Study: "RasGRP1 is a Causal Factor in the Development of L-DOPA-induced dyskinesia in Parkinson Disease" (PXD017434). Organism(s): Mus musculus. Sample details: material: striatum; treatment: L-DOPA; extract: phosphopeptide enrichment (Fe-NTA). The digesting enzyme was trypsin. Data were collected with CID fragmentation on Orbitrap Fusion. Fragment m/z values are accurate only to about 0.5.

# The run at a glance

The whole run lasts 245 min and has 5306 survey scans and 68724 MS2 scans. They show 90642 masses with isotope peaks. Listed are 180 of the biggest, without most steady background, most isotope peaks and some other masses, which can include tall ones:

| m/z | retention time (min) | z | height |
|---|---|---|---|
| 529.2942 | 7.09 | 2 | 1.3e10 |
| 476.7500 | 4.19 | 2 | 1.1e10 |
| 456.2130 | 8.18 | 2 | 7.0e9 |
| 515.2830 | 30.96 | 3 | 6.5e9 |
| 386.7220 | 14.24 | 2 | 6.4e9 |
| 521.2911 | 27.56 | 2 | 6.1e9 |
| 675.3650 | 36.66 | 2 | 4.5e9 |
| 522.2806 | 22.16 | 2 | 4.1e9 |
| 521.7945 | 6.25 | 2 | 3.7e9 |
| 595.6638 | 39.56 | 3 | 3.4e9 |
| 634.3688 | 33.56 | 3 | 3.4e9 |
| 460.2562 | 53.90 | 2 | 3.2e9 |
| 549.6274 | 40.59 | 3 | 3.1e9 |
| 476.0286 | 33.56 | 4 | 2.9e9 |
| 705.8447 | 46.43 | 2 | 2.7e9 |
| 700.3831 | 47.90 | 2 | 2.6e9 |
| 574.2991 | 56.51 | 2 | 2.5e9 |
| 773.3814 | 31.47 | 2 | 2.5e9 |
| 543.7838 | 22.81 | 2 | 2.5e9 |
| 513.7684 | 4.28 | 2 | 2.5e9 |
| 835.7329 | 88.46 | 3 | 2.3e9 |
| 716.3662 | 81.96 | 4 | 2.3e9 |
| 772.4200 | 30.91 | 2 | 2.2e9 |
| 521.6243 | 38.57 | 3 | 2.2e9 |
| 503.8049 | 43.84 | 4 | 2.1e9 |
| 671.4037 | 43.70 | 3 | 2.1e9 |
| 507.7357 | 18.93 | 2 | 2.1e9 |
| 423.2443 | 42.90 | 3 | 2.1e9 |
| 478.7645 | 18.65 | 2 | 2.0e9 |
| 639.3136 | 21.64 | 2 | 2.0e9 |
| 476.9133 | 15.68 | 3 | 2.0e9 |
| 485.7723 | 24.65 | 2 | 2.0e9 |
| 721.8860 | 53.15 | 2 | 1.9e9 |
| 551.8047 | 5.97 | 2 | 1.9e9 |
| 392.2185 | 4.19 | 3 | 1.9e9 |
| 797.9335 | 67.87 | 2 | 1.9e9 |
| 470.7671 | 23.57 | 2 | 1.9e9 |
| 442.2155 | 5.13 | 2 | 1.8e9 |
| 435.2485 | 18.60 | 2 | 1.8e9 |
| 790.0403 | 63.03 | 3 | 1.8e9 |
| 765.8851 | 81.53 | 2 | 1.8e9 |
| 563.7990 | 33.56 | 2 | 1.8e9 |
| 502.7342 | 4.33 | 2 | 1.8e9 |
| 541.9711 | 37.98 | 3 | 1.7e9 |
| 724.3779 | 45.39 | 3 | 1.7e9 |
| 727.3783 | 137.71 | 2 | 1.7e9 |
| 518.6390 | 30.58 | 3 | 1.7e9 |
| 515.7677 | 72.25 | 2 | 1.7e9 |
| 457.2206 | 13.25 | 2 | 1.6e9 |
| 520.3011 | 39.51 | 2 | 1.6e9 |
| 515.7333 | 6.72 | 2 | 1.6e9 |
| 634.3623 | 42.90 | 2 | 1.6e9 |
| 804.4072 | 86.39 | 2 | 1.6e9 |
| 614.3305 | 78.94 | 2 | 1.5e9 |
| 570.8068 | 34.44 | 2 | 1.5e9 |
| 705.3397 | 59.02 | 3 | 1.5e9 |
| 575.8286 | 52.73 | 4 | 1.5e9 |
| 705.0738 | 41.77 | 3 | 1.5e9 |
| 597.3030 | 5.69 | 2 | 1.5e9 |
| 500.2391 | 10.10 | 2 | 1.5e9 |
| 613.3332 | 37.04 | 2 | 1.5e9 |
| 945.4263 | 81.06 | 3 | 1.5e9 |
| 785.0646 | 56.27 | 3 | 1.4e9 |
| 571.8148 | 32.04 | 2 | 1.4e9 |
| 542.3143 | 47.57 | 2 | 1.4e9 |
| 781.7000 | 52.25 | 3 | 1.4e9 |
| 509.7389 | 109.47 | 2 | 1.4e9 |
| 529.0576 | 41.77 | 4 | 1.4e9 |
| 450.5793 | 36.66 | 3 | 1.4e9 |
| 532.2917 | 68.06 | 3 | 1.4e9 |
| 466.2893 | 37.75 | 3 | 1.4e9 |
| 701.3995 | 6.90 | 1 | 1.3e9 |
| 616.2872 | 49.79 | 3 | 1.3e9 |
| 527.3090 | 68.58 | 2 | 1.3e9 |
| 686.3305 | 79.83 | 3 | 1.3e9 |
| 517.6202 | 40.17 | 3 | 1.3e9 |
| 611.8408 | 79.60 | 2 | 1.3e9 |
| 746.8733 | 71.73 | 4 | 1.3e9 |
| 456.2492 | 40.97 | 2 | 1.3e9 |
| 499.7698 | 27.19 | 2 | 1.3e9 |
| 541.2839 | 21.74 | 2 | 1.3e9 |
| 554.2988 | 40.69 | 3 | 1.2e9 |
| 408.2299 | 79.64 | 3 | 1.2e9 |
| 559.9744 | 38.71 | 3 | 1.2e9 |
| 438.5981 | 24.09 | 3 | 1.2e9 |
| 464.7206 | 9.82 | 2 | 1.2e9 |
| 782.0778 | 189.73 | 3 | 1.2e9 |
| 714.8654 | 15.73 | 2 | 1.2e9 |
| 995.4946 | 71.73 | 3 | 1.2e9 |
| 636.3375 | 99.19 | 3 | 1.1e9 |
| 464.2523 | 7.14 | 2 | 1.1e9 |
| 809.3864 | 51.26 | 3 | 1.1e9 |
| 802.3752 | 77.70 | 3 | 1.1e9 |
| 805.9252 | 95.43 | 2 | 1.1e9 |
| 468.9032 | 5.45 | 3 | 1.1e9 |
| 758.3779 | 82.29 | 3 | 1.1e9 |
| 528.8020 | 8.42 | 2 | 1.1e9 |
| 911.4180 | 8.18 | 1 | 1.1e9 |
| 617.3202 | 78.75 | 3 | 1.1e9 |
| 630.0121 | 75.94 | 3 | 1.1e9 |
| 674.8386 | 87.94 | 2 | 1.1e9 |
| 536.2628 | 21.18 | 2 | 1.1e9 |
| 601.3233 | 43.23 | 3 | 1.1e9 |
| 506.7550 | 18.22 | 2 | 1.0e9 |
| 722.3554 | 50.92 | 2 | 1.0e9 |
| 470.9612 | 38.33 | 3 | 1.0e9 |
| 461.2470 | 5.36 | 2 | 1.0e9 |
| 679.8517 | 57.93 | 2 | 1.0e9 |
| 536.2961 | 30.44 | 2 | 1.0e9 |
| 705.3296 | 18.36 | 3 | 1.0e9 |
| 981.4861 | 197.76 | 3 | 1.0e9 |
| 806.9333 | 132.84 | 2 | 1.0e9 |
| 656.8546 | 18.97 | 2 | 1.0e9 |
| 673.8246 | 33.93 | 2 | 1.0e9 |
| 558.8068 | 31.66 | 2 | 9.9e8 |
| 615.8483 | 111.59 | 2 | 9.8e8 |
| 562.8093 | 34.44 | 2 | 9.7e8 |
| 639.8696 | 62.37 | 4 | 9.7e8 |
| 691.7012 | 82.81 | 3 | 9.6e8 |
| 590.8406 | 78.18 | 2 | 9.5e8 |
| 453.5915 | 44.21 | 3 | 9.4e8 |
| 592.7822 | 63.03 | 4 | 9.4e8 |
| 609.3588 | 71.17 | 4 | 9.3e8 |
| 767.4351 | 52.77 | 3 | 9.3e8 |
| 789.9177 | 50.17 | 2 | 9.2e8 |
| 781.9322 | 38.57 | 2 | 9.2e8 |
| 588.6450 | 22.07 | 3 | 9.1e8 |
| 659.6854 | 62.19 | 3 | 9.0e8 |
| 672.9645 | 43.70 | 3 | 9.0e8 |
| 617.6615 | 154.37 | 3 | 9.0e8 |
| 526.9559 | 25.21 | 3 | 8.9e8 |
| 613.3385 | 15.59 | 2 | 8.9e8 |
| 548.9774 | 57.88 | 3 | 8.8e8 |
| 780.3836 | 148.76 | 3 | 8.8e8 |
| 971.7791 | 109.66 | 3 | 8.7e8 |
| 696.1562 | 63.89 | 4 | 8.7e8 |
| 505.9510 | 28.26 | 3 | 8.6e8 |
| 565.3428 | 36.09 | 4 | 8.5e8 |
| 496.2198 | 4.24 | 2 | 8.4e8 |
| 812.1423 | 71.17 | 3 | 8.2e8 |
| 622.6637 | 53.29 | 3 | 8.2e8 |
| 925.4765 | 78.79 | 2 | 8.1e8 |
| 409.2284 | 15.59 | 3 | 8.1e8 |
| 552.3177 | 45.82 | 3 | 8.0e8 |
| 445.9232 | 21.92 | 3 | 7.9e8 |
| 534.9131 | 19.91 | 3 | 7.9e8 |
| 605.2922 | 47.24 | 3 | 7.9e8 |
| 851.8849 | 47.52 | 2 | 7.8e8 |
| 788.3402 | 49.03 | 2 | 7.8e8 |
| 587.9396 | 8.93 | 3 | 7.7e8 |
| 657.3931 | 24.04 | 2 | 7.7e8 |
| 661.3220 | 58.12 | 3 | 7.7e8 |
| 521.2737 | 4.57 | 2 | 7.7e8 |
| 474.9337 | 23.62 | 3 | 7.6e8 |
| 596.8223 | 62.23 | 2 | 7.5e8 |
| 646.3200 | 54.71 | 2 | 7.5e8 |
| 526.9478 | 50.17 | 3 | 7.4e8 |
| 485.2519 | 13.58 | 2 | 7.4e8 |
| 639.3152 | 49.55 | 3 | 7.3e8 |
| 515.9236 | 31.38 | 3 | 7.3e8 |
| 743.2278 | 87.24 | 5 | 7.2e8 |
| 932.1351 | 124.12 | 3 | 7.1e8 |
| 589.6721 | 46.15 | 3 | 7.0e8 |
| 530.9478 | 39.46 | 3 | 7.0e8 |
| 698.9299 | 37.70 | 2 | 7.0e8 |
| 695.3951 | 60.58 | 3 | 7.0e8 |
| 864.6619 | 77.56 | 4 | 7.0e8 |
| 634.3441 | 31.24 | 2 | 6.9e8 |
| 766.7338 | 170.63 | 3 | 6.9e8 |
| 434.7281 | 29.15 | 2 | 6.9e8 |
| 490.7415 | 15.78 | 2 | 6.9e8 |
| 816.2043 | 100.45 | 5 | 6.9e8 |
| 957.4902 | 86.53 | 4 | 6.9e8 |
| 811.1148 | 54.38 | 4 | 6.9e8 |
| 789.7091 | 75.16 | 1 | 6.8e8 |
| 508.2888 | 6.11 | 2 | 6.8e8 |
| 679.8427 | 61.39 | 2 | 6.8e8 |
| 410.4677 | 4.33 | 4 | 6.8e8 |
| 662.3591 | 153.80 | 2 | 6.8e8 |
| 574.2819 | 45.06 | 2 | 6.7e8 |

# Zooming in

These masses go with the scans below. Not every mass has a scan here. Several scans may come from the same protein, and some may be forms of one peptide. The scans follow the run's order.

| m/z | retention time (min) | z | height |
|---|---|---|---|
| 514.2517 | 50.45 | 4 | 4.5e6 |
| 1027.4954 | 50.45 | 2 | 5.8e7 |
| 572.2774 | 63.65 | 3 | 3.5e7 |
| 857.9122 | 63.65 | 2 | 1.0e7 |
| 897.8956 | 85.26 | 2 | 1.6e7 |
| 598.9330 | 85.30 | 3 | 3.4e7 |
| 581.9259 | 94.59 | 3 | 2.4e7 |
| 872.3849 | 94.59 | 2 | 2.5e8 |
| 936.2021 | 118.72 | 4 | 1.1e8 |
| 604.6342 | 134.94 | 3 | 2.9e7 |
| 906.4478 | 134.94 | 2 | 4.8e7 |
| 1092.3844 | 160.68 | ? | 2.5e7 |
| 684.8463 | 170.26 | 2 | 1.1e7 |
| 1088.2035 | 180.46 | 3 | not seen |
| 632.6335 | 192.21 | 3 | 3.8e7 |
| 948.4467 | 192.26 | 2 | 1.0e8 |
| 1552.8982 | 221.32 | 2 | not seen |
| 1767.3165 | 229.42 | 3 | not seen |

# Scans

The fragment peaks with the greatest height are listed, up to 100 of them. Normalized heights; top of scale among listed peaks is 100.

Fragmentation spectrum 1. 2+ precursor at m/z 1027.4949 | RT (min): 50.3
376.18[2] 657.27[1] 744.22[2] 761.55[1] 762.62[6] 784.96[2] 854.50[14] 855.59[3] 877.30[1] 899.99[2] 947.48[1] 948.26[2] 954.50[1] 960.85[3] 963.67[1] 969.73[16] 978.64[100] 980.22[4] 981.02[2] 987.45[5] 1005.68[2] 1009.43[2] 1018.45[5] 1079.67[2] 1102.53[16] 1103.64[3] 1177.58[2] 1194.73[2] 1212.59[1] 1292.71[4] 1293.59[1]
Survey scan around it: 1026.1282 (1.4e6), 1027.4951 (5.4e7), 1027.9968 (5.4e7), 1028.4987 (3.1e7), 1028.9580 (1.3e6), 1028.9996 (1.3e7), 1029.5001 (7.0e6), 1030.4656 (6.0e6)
Labelled peaks:
  376.18 y1
  762.62 y4
  1102.53 y7
  1177.58 b8
  1292.71 b9
  987.45 y6-H2O
  854.50 b6-H3PO4
  1079.67 b8-H3PO4
  1194.73 b9-H3PO4
  978.64 precursor-H3PO4^2+
  1018.45 precursor-H2O^2+
  855.59 b6-H3PO4 isotope
  1103.64 y7 isotope
  1293.59 b9 isotope
Leading candidate: (tmt)-PTTQQS(ph)PQDEQEK(tmt) (very high)

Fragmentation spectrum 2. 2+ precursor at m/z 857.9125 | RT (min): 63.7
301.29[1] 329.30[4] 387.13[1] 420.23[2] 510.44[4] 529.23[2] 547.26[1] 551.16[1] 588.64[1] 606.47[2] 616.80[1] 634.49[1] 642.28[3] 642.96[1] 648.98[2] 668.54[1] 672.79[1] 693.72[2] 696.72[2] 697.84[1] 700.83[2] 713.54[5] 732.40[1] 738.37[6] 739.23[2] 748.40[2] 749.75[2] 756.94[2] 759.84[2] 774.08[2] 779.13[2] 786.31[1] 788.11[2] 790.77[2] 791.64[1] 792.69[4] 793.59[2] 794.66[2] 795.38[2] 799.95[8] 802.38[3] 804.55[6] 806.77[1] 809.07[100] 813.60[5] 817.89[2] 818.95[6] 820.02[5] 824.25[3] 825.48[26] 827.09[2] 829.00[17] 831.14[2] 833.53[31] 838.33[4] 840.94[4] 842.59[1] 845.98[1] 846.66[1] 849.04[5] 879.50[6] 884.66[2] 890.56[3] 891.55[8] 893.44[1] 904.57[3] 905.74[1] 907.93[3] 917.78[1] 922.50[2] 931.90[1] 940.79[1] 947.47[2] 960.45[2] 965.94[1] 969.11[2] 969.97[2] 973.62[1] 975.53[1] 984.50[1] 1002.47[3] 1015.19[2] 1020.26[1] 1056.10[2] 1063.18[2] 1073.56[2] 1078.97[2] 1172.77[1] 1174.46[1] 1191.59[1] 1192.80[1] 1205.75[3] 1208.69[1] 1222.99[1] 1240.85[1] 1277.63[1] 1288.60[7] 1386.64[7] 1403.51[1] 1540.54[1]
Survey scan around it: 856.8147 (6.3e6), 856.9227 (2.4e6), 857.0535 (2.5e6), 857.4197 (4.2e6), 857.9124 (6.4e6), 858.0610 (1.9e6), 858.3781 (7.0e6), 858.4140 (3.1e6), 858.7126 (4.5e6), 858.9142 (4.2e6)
Labelled peaks:
  510.44 y4
  738.37 y6
  1002.47 y8
  1386.64 y12
  329.30 b1
  642.28 b4
  713.54 b5
  1205.75 b9
  904.57 y8-H3PO4
  975.53 y9-H3PO4
  1288.60 y12-H3PO4
  792.69 b6-H2O
  879.50 b7-H3PO4
  809.07 precursor-H3PO4^2+
  849.04 precursor-H2O^2+
  739.23 y6 isotope
  793.59 b6-H2O isotope
  905.74 y8-H3PO4 isotope
Leading candidate: (tmt)-VPSEAPS(ph)PMPTHR (very high)

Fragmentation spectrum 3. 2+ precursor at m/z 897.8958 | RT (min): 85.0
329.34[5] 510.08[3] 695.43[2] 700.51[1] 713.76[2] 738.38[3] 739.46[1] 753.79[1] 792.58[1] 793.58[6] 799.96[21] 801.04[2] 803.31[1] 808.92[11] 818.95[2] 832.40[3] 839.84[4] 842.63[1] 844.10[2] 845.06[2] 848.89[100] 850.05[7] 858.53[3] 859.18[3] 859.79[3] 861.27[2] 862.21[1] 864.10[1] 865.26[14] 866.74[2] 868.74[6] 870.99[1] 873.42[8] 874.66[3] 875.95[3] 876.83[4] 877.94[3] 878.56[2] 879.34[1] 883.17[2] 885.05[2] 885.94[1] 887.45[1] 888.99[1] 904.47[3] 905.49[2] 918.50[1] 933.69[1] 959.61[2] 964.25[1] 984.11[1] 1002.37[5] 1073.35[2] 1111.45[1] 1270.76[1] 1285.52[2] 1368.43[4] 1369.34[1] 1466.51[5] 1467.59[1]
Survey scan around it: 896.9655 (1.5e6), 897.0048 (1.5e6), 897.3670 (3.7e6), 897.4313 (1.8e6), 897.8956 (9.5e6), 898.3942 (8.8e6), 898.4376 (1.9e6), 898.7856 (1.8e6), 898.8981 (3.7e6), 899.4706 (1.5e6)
Against scan 2, this peptide measures about 79.97 Da heavier. Shared peaks include scan 2's b1, y4, y6 and y8. Moved by the same mass: that scan's b5 to 793.58, y12 to 1466.51.
Labelled peaks:
  510.08 y4
  738.38 y6
  1002.37 y8
  1466.51 y12
  329.34 b1
  793.58 b5
  904.47 y8-H3PO4
  1368.43 y12-H3PO4
  695.43 b5-H3PO4
  873.42 b6-NH3
  848.89 precursor-H3PO4^2+
  739.46 y6 isotope
  1369.34 y12-H3PO4 isotope
  1467.59 y12 isotope
Leading candidate: (tmt)-VPS(ph)EAPS(ph)PMPTHR (very high)

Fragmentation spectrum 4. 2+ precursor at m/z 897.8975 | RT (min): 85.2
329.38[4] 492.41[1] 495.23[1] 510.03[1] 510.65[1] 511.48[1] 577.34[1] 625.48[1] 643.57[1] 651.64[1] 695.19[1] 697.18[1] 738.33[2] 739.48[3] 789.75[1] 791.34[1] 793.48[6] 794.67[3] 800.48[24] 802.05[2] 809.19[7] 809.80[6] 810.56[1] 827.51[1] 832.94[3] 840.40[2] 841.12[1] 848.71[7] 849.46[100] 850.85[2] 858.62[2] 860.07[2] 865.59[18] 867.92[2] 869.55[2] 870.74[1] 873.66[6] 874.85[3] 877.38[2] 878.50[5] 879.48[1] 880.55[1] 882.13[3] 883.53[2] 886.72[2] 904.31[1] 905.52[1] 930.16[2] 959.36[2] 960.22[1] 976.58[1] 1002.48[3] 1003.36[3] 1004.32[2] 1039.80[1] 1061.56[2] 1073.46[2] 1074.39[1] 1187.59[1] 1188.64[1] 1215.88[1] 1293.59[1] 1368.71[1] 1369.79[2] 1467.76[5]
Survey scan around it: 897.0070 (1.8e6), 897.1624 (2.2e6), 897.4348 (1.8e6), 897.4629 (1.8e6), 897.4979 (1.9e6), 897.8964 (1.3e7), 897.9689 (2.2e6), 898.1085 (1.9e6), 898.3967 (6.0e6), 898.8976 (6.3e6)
Same precursor as scan 3 and at about the same time. The peaks in common include scan 3's b1, b5, y6 and y8.
Labelled peaks:
  738.33 y6
  1002.48 y8
  329.38 b1
  793.48 b5
  1368.71 y12-H3PO4
  1187.59 b9-H3PO4
  794.67 b5 isotope
Leading candidate: (tmt)-VPS(ph)EAPS(ph)PMPTHR (moderate); or (tmt)-VPS(ph)EAPSPMPT(ph)HR (very low)
The doubt is over which residue is modified.

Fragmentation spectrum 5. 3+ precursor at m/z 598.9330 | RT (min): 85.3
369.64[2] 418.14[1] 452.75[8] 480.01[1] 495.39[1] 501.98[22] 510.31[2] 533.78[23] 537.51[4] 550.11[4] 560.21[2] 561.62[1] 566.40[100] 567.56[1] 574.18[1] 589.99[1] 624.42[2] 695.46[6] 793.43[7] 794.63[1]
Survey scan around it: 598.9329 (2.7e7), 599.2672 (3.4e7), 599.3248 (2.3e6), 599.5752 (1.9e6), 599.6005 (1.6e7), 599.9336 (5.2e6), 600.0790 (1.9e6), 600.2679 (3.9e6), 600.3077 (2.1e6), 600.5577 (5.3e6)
Labelled peaks:
  369.64 y6^2+
  501.98 y8^2+
  537.51 y9^2+
  793.43 b5
  452.75 y8-H3PO4^2+
  695.46 b5-H3PO4
  566.40 precursor-H3PO4^3+
  794.63 b5 isotope
Leading candidate: (tmt)-VPS(ph)EAPS(ph)PMPTHR (very high)

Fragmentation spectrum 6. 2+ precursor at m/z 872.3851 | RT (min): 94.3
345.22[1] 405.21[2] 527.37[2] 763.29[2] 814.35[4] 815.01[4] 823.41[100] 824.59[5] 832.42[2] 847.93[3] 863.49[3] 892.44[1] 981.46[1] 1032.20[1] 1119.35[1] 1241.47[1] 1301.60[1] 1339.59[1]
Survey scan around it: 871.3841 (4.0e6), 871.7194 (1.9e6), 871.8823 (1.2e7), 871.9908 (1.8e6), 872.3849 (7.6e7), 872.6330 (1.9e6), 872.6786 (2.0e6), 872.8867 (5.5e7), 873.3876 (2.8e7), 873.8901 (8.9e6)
Labelled peaks:
  405.21 y3
  345.22 b1
  981.46 b6
  1339.59 b9
  1301.60 y11-H3PO4
  527.37 b3-H3PO4
  823.41 precursor-H3PO4^2+
  863.49 precursor-H2O^2+
Leading candidate: (tmt)-DIS(ph)NLEENDETR (high)

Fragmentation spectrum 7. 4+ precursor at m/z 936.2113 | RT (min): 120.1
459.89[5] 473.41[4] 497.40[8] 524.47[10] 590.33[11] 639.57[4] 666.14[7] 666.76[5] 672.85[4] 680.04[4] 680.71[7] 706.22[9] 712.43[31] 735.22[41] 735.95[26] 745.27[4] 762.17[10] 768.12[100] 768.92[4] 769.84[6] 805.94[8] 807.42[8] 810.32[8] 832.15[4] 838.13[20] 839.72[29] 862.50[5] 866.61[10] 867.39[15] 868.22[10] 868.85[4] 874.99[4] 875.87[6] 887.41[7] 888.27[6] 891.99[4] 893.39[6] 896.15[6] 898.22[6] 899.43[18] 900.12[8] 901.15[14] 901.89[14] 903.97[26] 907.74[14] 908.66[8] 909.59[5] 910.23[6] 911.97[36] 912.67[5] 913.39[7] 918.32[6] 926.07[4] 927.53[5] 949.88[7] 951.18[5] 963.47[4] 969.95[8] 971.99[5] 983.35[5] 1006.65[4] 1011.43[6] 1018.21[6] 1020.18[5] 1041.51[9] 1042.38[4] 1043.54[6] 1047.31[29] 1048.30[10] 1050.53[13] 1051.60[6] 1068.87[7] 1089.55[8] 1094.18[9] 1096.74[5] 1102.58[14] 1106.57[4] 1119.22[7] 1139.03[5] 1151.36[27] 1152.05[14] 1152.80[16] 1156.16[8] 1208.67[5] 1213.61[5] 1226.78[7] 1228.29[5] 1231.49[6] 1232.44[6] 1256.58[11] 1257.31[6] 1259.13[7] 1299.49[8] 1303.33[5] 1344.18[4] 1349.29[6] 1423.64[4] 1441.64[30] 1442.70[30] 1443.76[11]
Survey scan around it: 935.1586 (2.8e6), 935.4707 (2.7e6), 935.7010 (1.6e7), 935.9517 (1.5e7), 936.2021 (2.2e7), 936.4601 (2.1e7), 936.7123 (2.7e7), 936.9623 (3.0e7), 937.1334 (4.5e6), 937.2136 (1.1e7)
Labelled peaks:
  1102.58 y21^2+
  1151.36 y22^2+
  768.12 y22^3+
  918.32 b6
  1441.64 b11
  524.47 y10^2+ or b7^2+
  899.43 b16-H3PO4^2+ or y26^3+
  1047.31 b7 or y10
  911.97 precursor-H3PO4^4+
  1442.70 b11 isotope
Leading candidate: (tmt)-TPS(ph)PPEEPSPLPSPTAS(ph)PNHTLAPASPAPVRPR (very low); or (tmt)-TPS(ph)PPEEPSPLPSPTASPNHTLAPAS(ph)PAPVRPR (very low); or (tmt)-TPS(ph)PPEEPSPLPS(ph)PTASPNHTLAPASPAPVRPR (very low); or (tmt)-T(ph)PSPPEEPSPLPSPTAS(ph)PNHTLAPASPAPVRPR (very low)
The doubt is over which residue is modified.

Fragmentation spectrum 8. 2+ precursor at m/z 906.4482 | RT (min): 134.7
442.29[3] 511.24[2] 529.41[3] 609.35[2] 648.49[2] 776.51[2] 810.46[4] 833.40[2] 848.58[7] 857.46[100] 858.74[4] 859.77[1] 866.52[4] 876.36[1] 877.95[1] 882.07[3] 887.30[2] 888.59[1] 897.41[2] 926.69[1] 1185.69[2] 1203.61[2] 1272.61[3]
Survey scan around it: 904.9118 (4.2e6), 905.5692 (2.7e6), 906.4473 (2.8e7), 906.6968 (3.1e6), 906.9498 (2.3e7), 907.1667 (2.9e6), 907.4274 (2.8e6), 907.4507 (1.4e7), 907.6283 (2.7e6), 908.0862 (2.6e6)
Labelled peaks:
  442.29 y4
  609.35 y5
  776.51 b5
  833.40 b6
  1203.61 b10
  511.24 y5-H3PO4
  810.46 y8-H3PO4
  1185.69 b10-H2O
  1272.61 b11-H3PO4
  857.46 precursor-H3PO4^2+
Leading candidate: (tmt)-AFSIQGAPSDS(ph)GPLR (high)

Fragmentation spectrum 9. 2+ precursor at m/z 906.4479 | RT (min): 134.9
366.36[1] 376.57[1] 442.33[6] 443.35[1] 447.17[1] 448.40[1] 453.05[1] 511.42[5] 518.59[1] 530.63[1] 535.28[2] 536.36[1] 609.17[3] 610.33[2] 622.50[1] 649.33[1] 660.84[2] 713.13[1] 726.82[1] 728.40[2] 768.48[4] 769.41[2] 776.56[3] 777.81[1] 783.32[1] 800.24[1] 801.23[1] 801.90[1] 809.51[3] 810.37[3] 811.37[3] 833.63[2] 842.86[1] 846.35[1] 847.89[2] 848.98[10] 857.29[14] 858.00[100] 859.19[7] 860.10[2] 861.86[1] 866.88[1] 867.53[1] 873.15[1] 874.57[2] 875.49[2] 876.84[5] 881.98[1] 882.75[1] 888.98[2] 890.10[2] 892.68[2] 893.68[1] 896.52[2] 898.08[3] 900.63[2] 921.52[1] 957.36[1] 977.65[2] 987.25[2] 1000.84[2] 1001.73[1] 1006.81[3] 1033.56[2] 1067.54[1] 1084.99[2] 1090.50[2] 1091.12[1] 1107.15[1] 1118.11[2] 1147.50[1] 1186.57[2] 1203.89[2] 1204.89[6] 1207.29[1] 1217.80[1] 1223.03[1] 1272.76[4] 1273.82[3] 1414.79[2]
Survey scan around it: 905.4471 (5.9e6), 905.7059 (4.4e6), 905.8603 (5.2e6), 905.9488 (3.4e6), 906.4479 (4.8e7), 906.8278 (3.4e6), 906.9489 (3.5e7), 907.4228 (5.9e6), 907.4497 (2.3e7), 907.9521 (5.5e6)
The same precursor as scan 8 and at about the same time. The peaks in common include scan 8's b5, y4 and y5.
Labelled peaks:
  442.33 y4
  609.17 y5
  811.37 y7
  535.28 b3
  776.56 b5
  511.42 y5-H3PO4
  1272.76 b11-H3PO4
  857.29 precursor-H3PO4^2+
  443.35 y4 isotope
  1273.82 b11-H3PO4 isotope
Leading candidate: (tmt)-AFSIQGAPSDS(ph)GPLR (very high)

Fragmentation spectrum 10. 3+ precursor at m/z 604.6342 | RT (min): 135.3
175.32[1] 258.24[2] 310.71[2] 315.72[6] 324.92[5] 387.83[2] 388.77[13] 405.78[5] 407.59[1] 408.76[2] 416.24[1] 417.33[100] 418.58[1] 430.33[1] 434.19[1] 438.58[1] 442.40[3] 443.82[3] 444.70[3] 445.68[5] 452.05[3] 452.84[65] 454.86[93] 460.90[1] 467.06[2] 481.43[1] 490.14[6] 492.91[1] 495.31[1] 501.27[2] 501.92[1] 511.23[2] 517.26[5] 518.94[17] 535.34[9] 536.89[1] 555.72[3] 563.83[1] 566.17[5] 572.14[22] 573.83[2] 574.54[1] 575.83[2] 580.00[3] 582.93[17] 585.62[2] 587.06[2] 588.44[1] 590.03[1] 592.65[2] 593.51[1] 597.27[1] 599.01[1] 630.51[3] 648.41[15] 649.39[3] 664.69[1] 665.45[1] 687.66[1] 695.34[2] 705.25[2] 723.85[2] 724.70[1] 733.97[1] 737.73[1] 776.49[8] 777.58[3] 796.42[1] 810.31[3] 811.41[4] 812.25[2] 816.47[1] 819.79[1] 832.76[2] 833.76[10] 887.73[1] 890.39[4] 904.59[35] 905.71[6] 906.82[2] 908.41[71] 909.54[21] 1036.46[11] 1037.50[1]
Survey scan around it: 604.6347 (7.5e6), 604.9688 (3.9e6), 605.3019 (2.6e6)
The same neutral mass as scan 9, at another charge and at about the same time. Recurring here: that scan's b3, b5, y4 and y7.
Labelled peaks:
  442.40 y4
  811.41 y7
  908.41 y8
  454.86 y8^2+
  1036.46 y10
  518.94 y10^2+
  582.93 y11^2+
  535.34 b3
  648.41 b4
  776.49 b5
  388.77 b5^2+
  417.33 b6^2+
  904.59 b7
  452.84 b7^2+
  890.39 y8-H2O
  405.78 y8-H3PO4^2+
  445.68 y8-H2O^2+
  517.26 b3-H2O
  443.82 b7-H2O^2+
  572.14 precursor-H3PO4^3+
  649.39 b4 isotope
  777.58 b5 isotope
  812.25 y7 isotope
  905.71 b7 isotope
  909.54 y8 isotope
  1037.50 y10 isotope
Leading candidate: (tmt)-AFSIQGAPSDS(ph)GPLR (moderate); or (tmt)-AFSIQGAPS(ph)DSGPLR (very low)
The doubt is over which residue is modified.

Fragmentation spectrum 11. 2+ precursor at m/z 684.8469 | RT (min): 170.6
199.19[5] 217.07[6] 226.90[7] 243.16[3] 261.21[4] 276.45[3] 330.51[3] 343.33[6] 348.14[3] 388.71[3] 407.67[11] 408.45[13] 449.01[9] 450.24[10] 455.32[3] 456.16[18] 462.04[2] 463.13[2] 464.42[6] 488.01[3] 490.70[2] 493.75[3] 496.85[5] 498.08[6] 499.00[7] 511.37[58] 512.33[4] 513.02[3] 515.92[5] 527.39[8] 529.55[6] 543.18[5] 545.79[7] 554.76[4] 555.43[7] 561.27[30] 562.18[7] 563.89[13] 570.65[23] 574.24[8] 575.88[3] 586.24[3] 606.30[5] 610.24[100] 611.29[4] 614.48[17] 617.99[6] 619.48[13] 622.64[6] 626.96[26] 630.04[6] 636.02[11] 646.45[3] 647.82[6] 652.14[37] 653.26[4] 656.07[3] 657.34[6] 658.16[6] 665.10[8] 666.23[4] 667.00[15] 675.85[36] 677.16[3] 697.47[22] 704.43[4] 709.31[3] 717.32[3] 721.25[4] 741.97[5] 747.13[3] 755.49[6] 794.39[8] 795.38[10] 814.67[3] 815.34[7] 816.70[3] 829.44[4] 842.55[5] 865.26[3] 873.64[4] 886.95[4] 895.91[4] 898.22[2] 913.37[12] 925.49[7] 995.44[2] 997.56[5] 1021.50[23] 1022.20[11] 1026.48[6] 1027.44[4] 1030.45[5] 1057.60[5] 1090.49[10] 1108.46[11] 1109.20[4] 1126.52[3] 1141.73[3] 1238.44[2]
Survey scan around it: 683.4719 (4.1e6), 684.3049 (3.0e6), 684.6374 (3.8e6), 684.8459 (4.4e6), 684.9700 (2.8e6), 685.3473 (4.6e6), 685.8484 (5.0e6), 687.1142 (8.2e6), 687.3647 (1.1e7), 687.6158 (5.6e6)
Labelled peaks:
  261.21 y2
  348.14 y3
  574.24 y5
  913.37 y8
  1026.48 y9
  343.33 b1
  527.39 b3
  614.48 b4
  795.38 b5
  1021.50 b7
  1108.46 b8
  243.16 y2-H2O
  657.34 y6-H3PO4
  815.34 y8-H3PO4
  697.47 b5-H3PO4
  794.39 b6-H3PO4
  1090.49 b8-H2O
  636.02 precursor-H3PO4^2+
  675.85 precursor-H2O^2+
  1027.44 y9 isotope
Leading candidate: (tmt)-LLAST(ph)PESEL (very high)

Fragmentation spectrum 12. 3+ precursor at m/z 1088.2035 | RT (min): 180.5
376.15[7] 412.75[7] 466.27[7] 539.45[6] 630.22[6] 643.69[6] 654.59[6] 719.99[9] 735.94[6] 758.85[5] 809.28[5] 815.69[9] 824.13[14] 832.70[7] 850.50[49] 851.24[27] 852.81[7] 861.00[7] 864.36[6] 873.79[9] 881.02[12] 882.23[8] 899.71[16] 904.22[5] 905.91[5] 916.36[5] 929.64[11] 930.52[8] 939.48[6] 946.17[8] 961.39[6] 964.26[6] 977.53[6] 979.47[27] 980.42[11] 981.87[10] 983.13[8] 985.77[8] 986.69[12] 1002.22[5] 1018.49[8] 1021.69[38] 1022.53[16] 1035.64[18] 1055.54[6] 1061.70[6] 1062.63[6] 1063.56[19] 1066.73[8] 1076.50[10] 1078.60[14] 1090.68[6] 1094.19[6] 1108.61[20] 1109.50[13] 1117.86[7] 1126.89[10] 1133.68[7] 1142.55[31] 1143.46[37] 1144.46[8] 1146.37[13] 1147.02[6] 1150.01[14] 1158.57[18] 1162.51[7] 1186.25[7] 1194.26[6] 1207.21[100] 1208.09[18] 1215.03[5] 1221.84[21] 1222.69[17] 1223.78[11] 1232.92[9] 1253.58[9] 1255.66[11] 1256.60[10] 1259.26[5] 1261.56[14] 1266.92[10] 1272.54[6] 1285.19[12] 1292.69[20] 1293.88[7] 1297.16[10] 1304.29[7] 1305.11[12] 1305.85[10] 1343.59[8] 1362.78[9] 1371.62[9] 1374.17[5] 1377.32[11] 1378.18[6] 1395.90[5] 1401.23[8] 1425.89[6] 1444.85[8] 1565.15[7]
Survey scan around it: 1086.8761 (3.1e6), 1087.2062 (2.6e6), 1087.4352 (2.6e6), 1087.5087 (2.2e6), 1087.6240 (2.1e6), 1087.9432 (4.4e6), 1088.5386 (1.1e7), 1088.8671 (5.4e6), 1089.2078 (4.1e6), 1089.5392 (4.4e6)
Labelled peaks:
  539.45 y2
  850.50 y5
  979.47 y6
  1108.61 y7
  1292.69 y9
  1062.63 b7
  815.69 b12^2+
  929.64 b14^2+
  1021.69 b16^2+
  1142.55 b18^2+
  1207.21 b19^2+
  1255.66 b20^2+
  1305.11 b21^2+
  1362.78 b22^2+
  1090.68 y7-H2O
  824.13 b13-H3PO4^2+
  980.42 y6 isotope
  1109.50 y7 isotope
  1293.88 y9 isotope
Leading candidate: (tmt)-EHSNEHVTES(ph)VADLLALEEPVDYK(tmt) (low); or (tmt)-EHSNEHVT(ph)ESVADLLALEEPVDYK(tmt) (low); or (tmt)-EHS(ph)NEHVTESVADLLALEEPVDYK(tmt) (very low)
The doubt is over which residue is modified.

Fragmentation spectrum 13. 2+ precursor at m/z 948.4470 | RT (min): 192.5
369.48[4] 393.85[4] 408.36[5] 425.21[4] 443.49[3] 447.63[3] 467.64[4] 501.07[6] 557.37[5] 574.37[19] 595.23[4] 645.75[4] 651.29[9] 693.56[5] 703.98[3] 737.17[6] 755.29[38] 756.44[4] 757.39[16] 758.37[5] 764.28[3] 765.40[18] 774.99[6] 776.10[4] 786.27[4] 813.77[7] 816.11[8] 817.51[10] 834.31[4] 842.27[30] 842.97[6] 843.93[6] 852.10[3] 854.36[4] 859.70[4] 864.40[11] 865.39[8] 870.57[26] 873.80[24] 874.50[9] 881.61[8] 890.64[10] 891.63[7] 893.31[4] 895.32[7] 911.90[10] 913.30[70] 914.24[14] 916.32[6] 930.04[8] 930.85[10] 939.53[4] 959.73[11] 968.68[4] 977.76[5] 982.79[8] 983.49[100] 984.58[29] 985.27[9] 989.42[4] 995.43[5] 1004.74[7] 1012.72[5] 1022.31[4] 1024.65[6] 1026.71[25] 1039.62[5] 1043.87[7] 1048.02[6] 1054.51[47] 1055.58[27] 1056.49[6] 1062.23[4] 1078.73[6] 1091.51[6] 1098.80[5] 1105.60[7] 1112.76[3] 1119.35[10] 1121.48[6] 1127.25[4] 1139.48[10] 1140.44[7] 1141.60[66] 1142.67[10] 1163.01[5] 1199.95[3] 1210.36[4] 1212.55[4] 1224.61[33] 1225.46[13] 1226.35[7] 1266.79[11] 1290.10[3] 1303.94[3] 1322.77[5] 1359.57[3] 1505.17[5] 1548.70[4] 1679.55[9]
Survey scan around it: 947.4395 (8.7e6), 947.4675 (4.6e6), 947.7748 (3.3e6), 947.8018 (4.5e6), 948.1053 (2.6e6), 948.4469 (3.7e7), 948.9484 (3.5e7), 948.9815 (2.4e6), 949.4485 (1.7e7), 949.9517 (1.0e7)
Compared with scan 11, the neutral mass is about 527.20 Da heavier. The peaks in common include scan 11's y5 and y8. Moved by the same mass: that scan's b1 to 870.57 (b6 here), b3 to 1054.51 (b8 here), b4 to 1141.60 (b9 here), b5 to 1322.77 (b10 here), b7 to 1548.70 (b12 here).
Labelled peaks:
  574.37 y5
  755.29 y6
  842.27 y7
  913.30 y8
  1139.48 y10
  1359.57 y12
  757.39 b5
  870.57 b6
  983.49 b7
  1054.51 b8
  1141.60 b9
  1322.77 b10
  1548.70 b12
  895.32 y8-H2O
  1121.48 y10-H2O
  1224.61 b10-H3PO4
  939.53 precursor-H2O^2+
  756.44 y6 isotope
  758.37 b5 isotope
  914.24 y8 isotope
  984.58 b7 isotope
  1055.58 b8 isotope
  1140.44 y10 isotope
  1142.67 b9 isotope
  1225.46 b10-H3PO4 isotope
Leading candidate: (tmt)-YGSGYLLAST(ph)PESEL (very high)

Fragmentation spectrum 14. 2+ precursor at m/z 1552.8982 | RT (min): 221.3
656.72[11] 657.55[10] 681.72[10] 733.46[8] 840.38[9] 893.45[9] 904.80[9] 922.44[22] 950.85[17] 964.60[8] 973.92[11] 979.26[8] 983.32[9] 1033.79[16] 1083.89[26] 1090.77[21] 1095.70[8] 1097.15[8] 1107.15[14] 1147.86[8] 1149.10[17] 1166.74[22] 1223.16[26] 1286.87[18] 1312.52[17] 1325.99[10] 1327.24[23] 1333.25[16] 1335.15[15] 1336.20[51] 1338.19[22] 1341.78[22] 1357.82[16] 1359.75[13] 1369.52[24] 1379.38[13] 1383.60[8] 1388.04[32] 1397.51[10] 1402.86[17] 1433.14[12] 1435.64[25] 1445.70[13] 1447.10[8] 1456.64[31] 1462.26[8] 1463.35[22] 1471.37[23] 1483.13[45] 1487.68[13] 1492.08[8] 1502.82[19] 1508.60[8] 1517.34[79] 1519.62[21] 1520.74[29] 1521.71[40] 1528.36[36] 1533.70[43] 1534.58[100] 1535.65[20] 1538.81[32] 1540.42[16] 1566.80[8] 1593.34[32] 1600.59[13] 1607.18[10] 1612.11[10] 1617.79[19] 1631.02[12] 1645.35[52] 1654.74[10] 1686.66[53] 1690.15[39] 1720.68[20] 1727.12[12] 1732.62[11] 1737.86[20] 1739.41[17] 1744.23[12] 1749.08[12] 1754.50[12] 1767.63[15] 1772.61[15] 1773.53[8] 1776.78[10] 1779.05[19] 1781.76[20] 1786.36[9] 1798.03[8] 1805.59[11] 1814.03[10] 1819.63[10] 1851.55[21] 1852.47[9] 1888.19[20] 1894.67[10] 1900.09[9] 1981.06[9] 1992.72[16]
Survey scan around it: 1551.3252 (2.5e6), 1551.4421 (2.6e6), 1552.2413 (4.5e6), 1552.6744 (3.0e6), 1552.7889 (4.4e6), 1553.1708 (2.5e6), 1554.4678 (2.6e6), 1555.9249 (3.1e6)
Labelled peaks: no assignments
Leading candidate: not identified

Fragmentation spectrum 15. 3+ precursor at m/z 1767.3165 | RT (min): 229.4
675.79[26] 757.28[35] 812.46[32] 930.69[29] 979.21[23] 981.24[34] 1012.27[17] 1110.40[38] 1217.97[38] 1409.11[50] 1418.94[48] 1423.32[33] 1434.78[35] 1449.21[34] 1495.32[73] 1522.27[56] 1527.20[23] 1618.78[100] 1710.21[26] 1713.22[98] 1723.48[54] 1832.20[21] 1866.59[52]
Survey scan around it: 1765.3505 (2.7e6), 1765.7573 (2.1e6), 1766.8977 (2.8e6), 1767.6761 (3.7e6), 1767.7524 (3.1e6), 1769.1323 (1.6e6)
Labelled peaks: no assignments
Leading candidate: none found

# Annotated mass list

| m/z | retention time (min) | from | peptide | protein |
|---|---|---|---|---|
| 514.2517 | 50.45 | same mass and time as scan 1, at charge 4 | (tmt)-PTTQQS(ph)PQDEQEK(tmt) | Vps35 |
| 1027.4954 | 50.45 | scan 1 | (tmt)-PTTQQS(ph)PQDEQEK(tmt) | Vps35 |
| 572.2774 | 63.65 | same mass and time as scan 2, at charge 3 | (tmt)-VPSEAPS(ph)PMPTHR | Slc6a17 |
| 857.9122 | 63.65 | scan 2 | (tmt)-VPSEAPS(ph)PMPTHR | Slc6a17 |
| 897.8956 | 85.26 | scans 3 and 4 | (tmt)-VPS(ph)EAPS(ph)PMPTHR | Slc6a17 |
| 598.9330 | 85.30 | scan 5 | (tmt)-VPS(ph)EAPS(ph)PMPTHR | Slc6a17 |
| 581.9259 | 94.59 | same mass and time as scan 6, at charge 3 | (tmt)-DIS(ph)NLEENDETR | Slc6a17 |
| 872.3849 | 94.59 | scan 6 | (tmt)-DIS(ph)NLEENDETR | Slc6a17 |
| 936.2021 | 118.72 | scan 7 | (tmt)-TPS(ph)PPEEPSPLPSPTAS(ph)PNHTLAPASPAPVRPR (only a guess) | Amph, if the peptide is right |
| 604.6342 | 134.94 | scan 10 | (tmt)-AFSIQGAPSDS(ph)GPLR (site uncertain) | Amph |
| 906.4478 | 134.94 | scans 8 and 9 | (tmt)-AFSIQGAPSDS(ph)GPLR | Amph |
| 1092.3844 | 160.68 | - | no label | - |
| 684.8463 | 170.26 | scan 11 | (tmt)-LLAST(ph)PESEL | Slc6a17 |
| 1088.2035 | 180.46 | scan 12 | (tmt)-EHSNEHVTES(ph)VADLLALEEPVDYK(tmt) (site uncertain) | Slc6a17 |
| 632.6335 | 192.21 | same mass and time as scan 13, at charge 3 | (tmt)-YGSGYLLAST(ph)PESEL | Slc6a17 |
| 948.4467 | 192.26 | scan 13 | (tmt)-YGSGYLLAST(ph)PESEL | Slc6a17 |
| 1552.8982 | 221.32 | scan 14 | no label | - |
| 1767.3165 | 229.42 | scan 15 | no label | - |

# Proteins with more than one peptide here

- Scans 2, 3, 4, 5, 6, 11, 12 and 13: 5 peptides of Sodium-dependent neutral amino acid transporter SLC6A17 (Slc6a17, Q8BJI1). These scans cover residues 11-34, 663-674, 680-692 and 713-727 of its 727 residues.